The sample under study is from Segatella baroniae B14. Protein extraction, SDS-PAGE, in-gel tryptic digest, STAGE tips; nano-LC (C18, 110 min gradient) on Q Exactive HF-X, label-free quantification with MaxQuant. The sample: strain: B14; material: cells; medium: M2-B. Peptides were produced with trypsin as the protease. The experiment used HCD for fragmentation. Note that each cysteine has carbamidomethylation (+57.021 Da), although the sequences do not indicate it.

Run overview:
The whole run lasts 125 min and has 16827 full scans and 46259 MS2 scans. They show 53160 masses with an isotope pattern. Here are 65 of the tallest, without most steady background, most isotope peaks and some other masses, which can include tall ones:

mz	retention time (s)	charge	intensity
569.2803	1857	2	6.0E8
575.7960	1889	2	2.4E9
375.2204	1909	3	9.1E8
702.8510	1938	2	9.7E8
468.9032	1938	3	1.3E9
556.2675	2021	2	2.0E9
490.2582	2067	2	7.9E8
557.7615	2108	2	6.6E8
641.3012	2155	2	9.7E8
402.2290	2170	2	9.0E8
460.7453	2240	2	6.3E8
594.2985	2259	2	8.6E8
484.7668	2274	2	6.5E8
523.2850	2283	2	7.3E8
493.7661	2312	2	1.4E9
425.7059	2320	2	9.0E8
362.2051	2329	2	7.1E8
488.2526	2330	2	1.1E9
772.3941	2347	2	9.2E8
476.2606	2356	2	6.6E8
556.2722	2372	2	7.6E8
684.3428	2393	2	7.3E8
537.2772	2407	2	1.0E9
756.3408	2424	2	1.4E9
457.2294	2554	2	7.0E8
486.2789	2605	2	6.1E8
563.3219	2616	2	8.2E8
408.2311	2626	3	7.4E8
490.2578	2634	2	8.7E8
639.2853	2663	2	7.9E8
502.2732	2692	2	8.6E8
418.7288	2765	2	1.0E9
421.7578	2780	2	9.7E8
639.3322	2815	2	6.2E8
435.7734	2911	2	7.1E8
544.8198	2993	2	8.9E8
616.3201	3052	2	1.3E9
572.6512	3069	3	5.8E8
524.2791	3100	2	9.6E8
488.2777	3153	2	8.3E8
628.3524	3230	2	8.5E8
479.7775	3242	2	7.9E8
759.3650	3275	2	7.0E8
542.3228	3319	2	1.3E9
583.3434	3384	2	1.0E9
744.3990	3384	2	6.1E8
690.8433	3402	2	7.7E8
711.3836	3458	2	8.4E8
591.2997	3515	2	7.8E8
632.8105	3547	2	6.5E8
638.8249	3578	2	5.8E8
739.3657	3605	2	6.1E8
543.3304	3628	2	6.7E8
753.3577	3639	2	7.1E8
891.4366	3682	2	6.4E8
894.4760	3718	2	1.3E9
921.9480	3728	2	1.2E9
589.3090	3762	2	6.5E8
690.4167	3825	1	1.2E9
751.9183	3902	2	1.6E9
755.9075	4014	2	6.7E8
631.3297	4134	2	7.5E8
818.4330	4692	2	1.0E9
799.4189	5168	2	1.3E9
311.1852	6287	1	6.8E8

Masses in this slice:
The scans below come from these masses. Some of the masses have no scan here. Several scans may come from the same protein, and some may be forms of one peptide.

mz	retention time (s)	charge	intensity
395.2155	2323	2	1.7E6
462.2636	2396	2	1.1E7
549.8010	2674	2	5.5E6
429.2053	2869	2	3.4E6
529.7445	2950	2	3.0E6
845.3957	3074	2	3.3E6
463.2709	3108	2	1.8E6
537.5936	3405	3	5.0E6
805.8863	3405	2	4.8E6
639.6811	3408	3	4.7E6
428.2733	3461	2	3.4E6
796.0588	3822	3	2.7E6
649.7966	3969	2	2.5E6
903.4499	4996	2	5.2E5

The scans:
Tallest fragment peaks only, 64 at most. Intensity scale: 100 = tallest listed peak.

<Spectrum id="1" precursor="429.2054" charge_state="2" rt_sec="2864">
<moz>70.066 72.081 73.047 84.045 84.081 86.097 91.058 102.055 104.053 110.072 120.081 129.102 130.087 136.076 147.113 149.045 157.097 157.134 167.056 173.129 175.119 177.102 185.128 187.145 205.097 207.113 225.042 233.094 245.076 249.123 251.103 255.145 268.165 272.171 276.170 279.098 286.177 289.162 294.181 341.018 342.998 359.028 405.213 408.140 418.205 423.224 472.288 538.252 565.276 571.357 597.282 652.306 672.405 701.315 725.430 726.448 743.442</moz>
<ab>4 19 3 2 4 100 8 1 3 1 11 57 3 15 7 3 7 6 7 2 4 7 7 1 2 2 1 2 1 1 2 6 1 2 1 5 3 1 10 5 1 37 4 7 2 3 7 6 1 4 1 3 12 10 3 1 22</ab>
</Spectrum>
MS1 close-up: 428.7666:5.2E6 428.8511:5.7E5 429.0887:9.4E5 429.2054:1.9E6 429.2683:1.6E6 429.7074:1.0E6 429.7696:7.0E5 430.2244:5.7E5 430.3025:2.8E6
Match: GVYDEFK (confident)
From: Phosphoribosylamine--glycine ligase (purD, D8DT95, Segatella baroniae)
Annotated peaks: 147.113 is y1 | 294.181 is y2 | 423.224 is y3 | 538.252 is y4 | 701.315 is y5 | 157.097 is b2 | 130.087 is y1-NH3 | 276.170 is y2-H2O | 405.213 is y3-H2O | 129.102 is a2 | 408.140 is internal-YDE | 72.081 is imm(V) | 84.045 is imm(E-H2O) | 84.081 is imm(K-NH3) | 102.055 is imm(E) | 120.081 is imm(F) | 136.076 is imm(Y)

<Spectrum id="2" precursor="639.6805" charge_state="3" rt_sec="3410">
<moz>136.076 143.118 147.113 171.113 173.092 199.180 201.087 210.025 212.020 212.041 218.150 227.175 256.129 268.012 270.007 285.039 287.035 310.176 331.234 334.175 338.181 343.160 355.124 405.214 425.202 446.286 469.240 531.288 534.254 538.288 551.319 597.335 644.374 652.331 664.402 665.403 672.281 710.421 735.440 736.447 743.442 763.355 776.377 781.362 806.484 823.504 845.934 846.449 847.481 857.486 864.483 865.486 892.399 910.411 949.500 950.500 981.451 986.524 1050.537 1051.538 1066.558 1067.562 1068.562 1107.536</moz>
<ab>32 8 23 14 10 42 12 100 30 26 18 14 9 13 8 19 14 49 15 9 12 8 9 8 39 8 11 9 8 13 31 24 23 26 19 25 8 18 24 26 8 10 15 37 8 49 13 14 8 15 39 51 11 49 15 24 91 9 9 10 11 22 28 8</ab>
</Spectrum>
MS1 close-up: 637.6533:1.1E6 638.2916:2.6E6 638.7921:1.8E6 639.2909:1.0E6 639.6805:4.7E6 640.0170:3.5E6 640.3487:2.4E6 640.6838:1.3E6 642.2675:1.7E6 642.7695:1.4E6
Match: IIKPTVNGLAEENIDYK (confident)
From: Phosphoribosylamine--glycine ligase (purD, D8DT95, Segatella baroniae)
Annotated peaks: 147.113 is y1 | 310.176 is y2 | 425.202 is y3 | 538.288 is y4 | 652.331 is y5 | 910.411 is y7 | 981.451 is y8 | 845.934 is y15++ | 227.175 is b2 | 823.504 is b8 | 763.355 is y6-H2O | 892.399 is y7-H2O | 218.150 is b4-NH3++ | 806.484 is b8-NH3 | 199.180 is a2 | 343.160 is internal-NID | 469.240 is internal-PTVNG | 136.076 is imm(Y)

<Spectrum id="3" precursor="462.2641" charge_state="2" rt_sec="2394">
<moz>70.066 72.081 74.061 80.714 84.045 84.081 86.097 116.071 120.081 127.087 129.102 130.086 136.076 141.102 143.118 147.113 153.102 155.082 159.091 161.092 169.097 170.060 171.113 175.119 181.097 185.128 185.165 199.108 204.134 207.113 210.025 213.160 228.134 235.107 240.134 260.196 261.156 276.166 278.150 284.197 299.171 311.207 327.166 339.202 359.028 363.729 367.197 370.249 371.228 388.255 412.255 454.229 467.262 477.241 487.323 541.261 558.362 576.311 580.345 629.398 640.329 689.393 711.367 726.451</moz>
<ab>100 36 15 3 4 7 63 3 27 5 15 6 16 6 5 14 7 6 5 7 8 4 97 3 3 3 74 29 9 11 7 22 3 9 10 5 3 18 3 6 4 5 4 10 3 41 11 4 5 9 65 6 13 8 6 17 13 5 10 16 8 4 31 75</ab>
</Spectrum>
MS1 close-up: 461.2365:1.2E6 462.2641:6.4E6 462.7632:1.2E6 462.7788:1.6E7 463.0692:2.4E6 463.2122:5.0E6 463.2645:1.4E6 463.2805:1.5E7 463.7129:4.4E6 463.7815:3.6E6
Match: VIAVSSYGK (confident)
From: Phosphoribosylamine--glycine ligase (purD, D8DT95, Segatella baroniae)
Annotated peaks: 147.113 is y1 | 204.134 is y2 | 367.197 is y3 | 454.229 is y4 | 541.261 is y5 | 640.329 is y6 | 711.367 is y7 | 213.160 is b2 | 284.197 is b3 | 129.102 is y1-H2O | 130.086 is y1-NH3 | 185.165 is a2 | 371.228 is internal-IAVS | 72.081 is imm(V) | 84.081 is imm(K-NH3) | 86.097 is imm(L/I) | 136.076 is imm(Y)

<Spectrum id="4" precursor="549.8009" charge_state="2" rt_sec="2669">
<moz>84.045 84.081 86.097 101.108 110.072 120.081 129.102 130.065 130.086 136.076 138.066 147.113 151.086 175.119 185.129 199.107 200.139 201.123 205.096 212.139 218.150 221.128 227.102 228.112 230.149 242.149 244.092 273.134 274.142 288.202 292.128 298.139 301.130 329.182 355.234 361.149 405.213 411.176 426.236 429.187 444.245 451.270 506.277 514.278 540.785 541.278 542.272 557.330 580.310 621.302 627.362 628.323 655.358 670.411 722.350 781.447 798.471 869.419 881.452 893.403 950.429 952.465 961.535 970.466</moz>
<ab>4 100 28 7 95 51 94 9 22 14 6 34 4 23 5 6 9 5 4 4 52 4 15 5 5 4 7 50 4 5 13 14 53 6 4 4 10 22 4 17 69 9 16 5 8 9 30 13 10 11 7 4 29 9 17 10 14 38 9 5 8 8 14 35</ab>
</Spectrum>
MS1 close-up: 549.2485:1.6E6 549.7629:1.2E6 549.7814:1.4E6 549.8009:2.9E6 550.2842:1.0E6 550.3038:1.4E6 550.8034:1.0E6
Match: HYQILPEAK (confident)
From: Phosphoribosylamine--glycine ligase (purD, D8DT95, Segatella baroniae)
Annotated peaks: 147.113 is y1 | 218.150 is y2 | 444.245 is y4 | 557.330 is y5 | 670.411 is y6 | 798.471 is y7 | 961.535 is y8 | 301.130 is b2 | 429.187 is b3 | 542.272 is b4 | 655.358 is b5 | 881.452 is b7 | 129.102 is y1-H2O | 130.086 is y1-NH3 | 200.139 is y2-H2O | 201.123 is y2-NH3 | 329.182 is y3-H2O | 426.236 is y4-H2O | 781.447 is y7-NH3 | 411.176 is b3-H2O | 273.134 is a2 | 514.278 is a4 | 627.362 is a5 | 199.107 is internal-PE-CO | 227.102 is internal-PE | 242.149 is internal-QI | 292.128 is internal-YQ | 298.139 is internal-PEA | 355.234 is internal-QIL | 405.213 is internal-YQI | 84.045 is imm(E-H2O) | 84.081 is imm(K-NH3) | 86.097 is imm(L/I) | 101.108 is imm(K) | 110.072 is imm(H) | 136.076 is imm(Y)
Further peaks fit a co-eluting peptide: KTFTDMVTR, 2+, precursor 549.78. Ions: 175.119 is y1 | 230.149 is b2 | 506.277 is y4 | 621.302 is y5 | 722.350 is y6 | 869.419 is y7 | 970.466 is y8

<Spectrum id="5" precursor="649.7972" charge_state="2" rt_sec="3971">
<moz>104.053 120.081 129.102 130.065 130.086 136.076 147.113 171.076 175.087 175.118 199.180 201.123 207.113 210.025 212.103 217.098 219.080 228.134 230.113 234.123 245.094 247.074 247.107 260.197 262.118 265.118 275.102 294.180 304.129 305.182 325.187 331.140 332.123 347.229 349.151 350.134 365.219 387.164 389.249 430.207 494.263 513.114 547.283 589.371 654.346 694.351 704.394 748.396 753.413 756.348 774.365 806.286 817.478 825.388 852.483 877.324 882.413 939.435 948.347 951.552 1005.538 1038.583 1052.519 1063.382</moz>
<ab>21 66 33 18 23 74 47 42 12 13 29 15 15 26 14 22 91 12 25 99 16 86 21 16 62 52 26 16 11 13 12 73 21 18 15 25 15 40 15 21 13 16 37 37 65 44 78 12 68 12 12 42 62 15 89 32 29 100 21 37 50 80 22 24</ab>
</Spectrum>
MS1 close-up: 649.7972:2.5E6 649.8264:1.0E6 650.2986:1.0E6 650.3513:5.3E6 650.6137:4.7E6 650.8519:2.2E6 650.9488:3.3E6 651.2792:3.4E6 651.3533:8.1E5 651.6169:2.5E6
Match: DMLGGMFGNASAK (confident)
From: Phosphoribosylamine--glycine ligase (purD, D8DT95, Segatella baroniae)
Annotated peaks: 147.113 is y1 | 305.182 is y3 | 547.283 is y6 | 694.351 is y7 | 825.388 is y8 | 882.413 is y9 | 939.435 is y10 | 1052.519 is y11 | 247.074 is b2 | 129.102 is y1-H2O | 130.086 is y1-NH3 | 201.123 is y2-NH3 | 219.080 is a2 | 212.103 is internal-ASA-H2O | 228.134 is internal-LGG | 230.113 is internal-ASA | 104.053 is imm(M) | 120.081 is imm(F)
Further peaks fit a co-eluting peptide: NFSVVVGSYSLK, 2+, precursor 650.35. Ions: 260.197 is y2 | 262.118 is b2 | 347.229 is y3 | 349.151 is b3 | 654.346 is y6 | 753.413 is y7 | 852.483 is y8 | 951.552 is y9 | 1038.583 is y10

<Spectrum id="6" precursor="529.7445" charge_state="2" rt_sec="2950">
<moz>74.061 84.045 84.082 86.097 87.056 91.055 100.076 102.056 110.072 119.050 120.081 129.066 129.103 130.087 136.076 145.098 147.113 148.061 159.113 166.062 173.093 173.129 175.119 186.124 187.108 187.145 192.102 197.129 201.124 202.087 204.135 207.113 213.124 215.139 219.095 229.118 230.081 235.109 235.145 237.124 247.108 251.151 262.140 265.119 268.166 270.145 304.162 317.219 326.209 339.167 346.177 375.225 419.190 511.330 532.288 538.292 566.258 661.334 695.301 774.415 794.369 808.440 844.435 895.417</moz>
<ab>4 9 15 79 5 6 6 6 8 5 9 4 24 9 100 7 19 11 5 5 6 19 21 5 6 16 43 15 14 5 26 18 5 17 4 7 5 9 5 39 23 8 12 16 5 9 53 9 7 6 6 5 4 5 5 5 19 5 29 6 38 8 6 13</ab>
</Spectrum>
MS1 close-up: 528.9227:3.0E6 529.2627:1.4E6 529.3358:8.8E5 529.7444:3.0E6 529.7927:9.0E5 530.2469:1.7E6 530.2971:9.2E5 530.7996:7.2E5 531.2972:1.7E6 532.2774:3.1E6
Match: YTVEFDER (confident)
From: Phosphoribosylamine--glycine ligase (purD, D8DT95, Segatella baroniae)
Annotated peaks: 175.119 is y1 | 304.162 is y2 | 419.190 is y3 | 566.258 is y4 | 695.301 is y5 | 794.369 is y6 | 895.417 is y7 | 265.119 is b2 | 247.108 is b2-H2O | 346.177 is b3-H2O | 237.124 is a2 | 173.129 is internal-TV-CO | 201.124 is internal-TV | 229.118 is internal-VE | 74.061 is imm(T) | 84.045 is imm(E-H2O) | 102.056 is imm(E) | 120.081 is imm(F) | 136.076 is imm(Y)

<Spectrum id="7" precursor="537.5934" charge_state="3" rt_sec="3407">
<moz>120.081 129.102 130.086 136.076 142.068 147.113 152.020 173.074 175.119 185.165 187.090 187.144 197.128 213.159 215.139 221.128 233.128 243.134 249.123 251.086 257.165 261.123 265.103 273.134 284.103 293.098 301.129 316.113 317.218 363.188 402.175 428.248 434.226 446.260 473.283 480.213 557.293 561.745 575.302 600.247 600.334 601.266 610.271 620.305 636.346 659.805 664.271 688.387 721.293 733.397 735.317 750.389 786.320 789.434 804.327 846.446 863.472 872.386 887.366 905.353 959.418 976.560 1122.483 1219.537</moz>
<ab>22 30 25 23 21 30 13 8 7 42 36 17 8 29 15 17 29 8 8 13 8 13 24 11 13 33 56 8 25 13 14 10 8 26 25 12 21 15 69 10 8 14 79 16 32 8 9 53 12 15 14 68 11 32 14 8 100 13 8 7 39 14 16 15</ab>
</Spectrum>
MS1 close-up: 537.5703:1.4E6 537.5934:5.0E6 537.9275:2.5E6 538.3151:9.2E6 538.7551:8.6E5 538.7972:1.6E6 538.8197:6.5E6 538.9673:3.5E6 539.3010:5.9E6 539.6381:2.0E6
Match: YHTFDGTTLEEGLK (confident)
From: Phosphoribosylamine--glycine ligase (purD, D8DT95, Segatella baroniae)
Annotated peaks: 147.113 is y1 | 317.218 is y3 | 446.260 is y4 | 575.302 is y5 | 688.387 is y6 | 789.434 is y7 | 301.129 is b2 | 402.175 is b3 | 664.271 is b5 | 721.293 is b6 | 129.102 is y1-H2O | 130.086 is y1-NH3 | 428.248 is y4-H2O | 557.293 is y5-H2O | 804.327 is b7-H2O | 273.134 is a2 | 316.113 is internal-EEG | 120.081 is imm(F) | 136.076 is imm(Y)
Further peaks fit a co-eluting peptide: VLLNYGLQR, 2+, precursor 538.32. Ions: 175.119 is y1 | 213.159 is b2 | 473.283 is y4 | 636.346 is y5 | 750.389 is y6 | 863.472 is y7 | 976.560 is y8

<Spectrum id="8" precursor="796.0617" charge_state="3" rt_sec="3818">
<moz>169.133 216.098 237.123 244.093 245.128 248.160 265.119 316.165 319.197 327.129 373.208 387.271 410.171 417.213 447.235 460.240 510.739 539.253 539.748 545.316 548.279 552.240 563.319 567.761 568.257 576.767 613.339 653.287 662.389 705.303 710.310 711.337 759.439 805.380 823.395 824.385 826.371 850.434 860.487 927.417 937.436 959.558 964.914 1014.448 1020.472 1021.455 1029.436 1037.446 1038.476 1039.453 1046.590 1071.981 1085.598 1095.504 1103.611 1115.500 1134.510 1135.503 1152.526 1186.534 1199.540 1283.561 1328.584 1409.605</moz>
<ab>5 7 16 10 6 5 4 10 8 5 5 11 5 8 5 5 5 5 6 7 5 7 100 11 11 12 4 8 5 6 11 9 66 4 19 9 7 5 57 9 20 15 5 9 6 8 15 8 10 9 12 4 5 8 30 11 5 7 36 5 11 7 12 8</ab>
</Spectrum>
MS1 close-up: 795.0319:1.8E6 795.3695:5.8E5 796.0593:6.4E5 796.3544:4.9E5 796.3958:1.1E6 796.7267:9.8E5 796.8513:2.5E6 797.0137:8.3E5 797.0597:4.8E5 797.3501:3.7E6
Match: IGEHDTGLNTGGMGSVTPVPFATK (confident)
From: Phosphoribosylamine--glycine ligase (purD, D8DT95, Segatella baroniae)
Annotated peaks: 248.160 is y2 | 319.197 is y3 | 563.319 is y5 | 662.389 is y6 | 759.439 is y7 | 860.487 is y8 | 959.558 is y9 | 1046.590 is y10 | 1103.611 is y11 | 552.240 is b5 | 653.287 is b6 | 710.310 is b7 | 823.395 is b8 | 937.436 is b9 | 1038.476 is b10 | 1095.504 is b11 | 1152.526 is b12 | 576.767 is b12++ | 1283.561 is b13 | 1085.598 is y11-H2O | 805.380 is b8-H2O | 1020.472 is b10-H2O | 1021.455 is b10-NH3 | 510.739 is b10-H2O++ | 539.253 is b11-H2O++ | 539.748 is b11-NH3++ | 1134.510 is b12-H2O | 1135.503 is b12-NH3 | 567.761 is b12-H2O++ | 568.257 is b12-NH3++ | 1409.605 is b15-H2O | 705.303 is b15-H2O++ | 216.098 is internal-NT | 245.128 is internal-PF | 316.165 is internal-PFA | 417.213 is internal-PFAT

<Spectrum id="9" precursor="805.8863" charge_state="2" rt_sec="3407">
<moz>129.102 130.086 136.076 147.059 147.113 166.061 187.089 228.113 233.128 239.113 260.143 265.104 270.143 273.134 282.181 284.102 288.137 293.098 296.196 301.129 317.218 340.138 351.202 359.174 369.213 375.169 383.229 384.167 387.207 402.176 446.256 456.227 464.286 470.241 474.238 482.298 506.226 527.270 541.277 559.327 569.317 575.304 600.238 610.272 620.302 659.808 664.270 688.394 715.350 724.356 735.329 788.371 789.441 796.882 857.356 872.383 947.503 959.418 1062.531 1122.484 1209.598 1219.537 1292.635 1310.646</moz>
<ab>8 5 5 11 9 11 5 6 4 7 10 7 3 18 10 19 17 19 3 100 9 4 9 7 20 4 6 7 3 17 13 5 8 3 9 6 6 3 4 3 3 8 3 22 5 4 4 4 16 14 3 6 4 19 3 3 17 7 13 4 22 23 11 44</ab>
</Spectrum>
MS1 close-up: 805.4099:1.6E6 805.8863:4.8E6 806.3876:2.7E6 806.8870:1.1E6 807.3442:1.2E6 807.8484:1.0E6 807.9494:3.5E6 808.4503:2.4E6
Same neutral mass as scan 7, in a different charge state and at about the same time. Recurring here: that scan's b3, b5, y1, y3, y4, y5, y6 and y7.
Match: YHTFDGTTLEEGLK (confident)
From: Phosphoribosylamine--glycine ligase (purD, D8DT95, Segatella baroniae)
Annotated peaks: 147.113 is y1 | 317.218 is y3 | 446.256 is y4 | 575.304 is y5 | 688.394 is y6 | 789.441 is y7 | 947.503 is y9 | 1062.531 is y10 | 1209.598 is y11 | 1310.646 is y12 | 724.356 is y13++ | 301.129 is b2 | 402.176 is b3 | 664.270 is b5 | 129.102 is y1-H2O | 130.086 is y1-NH3 | 1292.635 is y12-H2O | 715.350 is y13-H2O++ | 384.167 is b3-H2O | 273.134 is a2 | 796.882 is precursor-H2O++ | 239.113 is internal-HT | 136.076 is imm(Y)

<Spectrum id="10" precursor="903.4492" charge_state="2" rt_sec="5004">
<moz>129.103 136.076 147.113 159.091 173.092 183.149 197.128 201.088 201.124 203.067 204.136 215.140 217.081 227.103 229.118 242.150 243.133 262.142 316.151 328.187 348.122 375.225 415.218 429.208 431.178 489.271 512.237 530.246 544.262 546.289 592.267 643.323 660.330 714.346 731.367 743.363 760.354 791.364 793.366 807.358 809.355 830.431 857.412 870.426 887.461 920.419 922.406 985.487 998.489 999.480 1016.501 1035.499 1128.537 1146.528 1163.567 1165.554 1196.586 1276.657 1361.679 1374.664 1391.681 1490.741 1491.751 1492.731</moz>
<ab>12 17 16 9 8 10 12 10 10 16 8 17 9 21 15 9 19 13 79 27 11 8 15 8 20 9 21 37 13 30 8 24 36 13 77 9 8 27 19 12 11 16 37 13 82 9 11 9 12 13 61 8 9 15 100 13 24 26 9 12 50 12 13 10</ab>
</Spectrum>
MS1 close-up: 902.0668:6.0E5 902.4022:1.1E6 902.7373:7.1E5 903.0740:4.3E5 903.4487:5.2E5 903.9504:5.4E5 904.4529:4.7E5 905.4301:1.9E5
Match: SDIVDLFEGVANGNLDK (confident)
From: Phosphoribosylamine--glycine ligase (purD, D8DT95, Segatella baroniae)
Annotated peaks: 147.113 is y1 | 262.142 is y2 | 375.225 is y3 | 489.271 is y4 | 546.289 is y5 | 660.330 is y6 | 731.367 is y7 | 830.431 is y8 | 887.461 is y9 | 1016.501 is y10 | 1163.567 is y11 | 1276.657 is y12 | 1391.681 is y13 | 1490.741 is y14 | 203.067 is b2 | 316.151 is b3 | 415.218 is b4 | 530.246 is b5 | 643.323 is b6 | 129.103 is y1-H2O | 714.346 is y7-NH3 | 870.426 is y9-NH3 | 998.489 is y10-H2O | 999.480 is y10-NH3 | 1146.528 is y11-NH3 | 1374.664 is y13-NH3 | 512.237 is b5-H2O | 201.124 is internal-DI-CO | 229.118 is internal-DI | 328.187 is internal-DIV | 1491.751 is y14 M+1

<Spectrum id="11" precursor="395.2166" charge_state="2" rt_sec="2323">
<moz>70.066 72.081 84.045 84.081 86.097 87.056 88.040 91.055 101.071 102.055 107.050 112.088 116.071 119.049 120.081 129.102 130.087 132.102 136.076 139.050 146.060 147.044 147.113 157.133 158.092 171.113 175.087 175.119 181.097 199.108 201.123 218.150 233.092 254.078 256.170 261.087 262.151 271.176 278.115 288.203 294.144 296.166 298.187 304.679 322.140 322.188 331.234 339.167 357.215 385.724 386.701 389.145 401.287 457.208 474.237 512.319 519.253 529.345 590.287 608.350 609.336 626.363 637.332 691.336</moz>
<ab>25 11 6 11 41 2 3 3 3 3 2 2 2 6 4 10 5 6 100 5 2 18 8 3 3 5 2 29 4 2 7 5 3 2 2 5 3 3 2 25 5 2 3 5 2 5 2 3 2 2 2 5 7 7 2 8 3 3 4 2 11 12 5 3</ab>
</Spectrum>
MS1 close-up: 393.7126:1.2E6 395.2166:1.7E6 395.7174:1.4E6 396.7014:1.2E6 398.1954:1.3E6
Match: not identified

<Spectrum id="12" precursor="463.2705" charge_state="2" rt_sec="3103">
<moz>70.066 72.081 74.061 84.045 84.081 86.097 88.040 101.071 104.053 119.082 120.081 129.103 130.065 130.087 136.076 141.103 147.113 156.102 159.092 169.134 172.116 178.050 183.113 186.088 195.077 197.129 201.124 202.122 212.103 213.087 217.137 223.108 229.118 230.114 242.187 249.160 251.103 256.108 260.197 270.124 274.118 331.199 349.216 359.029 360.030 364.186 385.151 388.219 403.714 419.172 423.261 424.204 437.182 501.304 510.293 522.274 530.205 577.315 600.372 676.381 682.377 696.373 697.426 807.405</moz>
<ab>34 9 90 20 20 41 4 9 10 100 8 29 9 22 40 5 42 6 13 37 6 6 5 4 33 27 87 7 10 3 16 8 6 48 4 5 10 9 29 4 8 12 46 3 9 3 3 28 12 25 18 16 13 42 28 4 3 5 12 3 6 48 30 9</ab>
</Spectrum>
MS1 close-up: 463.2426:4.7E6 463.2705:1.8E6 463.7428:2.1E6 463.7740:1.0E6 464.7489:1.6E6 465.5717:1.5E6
Match: DIPVIGPSK (probable)
From: Phosphoribosylamine--glycine ligase (purD, D8DT95, Segatella baroniae)
Annotated peaks: 147.113 is y1 | 331.199 is y3 | 388.219 is y4 | 501.304 is y5 | 600.372 is y6 | 697.426 is y7 | 349.216 is y7++ | 229.118 is b2 | 129.103 is y1-H2O | 130.087 is y1-NH3 | 88.040 is a1 | 201.124 is a2 | 70.066 is imm(P) | 72.081 is imm(V) | 84.081 is imm(K-NH3) | 86.097 is imm(L/I)

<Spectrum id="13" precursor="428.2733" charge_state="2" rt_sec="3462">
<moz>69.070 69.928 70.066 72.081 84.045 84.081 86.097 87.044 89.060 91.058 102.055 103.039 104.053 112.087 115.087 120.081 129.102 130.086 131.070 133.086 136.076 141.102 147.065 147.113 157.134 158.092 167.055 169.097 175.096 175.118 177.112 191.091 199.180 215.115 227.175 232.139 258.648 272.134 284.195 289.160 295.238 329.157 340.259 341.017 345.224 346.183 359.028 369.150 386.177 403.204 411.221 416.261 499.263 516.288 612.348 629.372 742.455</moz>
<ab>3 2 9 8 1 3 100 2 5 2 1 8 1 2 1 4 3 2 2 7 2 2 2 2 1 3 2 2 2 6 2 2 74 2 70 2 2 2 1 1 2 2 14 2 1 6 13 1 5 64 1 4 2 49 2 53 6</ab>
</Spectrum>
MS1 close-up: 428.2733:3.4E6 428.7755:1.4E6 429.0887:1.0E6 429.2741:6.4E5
Match: ILLLGGGGR (confident)
From: Phosphoribosylamine--glycine ligase (purD, D8DT95, Segatella baroniae)
Annotated peaks: 175.118 is y1 | 232.139 is y2 | 289.160 is y3 | 346.183 is y4 | 403.204 is y5 | 516.288 is y6 | 258.648 is y6++ | 629.372 is y7 | 742.455 is y8 | 227.175 is b2 | 340.259 is b3 | 158.092 is y1-NH3 | 215.115 is y2-NH3 | 272.134 is y3-NH3 | 329.157 is y4-NH3 | 386.177 is y5-NH3 | 499.263 is y6-NH3 | 612.348 is y7-NH3 | 199.180 is a2 | 284.195 is internal-LLG | 86.097 is imm(L/I) | 112.087 is imm(R-NH3)

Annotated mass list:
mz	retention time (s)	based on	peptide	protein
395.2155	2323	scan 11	unknown	-
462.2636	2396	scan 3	VIAVSSYGK	purD
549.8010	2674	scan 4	HYQILPEAK	purD
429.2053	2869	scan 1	GVYDEFK	purD
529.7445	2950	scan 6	YTVEFDER	purD
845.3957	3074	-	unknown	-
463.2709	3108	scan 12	DIPVIGPSK	purD
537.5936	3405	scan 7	YHTFDGTTLEEGLK	purD
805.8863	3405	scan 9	YHTFDGTTLEEGLK	purD
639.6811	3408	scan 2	IIKPTVNGLAEENIDYK	purD
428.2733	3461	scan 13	ILLLGGGGR	purD
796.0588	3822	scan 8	IGEHDTGLNTGGMGSVTPVPFATK	purD
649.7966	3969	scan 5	DMLGGMFGNASAK	purD
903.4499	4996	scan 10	SDIVDLFEGVANGNLDK	purD

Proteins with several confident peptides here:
- Scans 1, 2, 3, 4, 5, 6, 7, 8, 9, 10, 12 and 13: 11 peptides of Phosphoribosylamine--glycine ligase (purD, D8DT95, Segatella baroniae). These scans cover residues 3-11, 77-83, 90-98, 124-137, 174-186, 208-216, 221-244, 254-270, 307-331 and 383-391 of its 422 residues.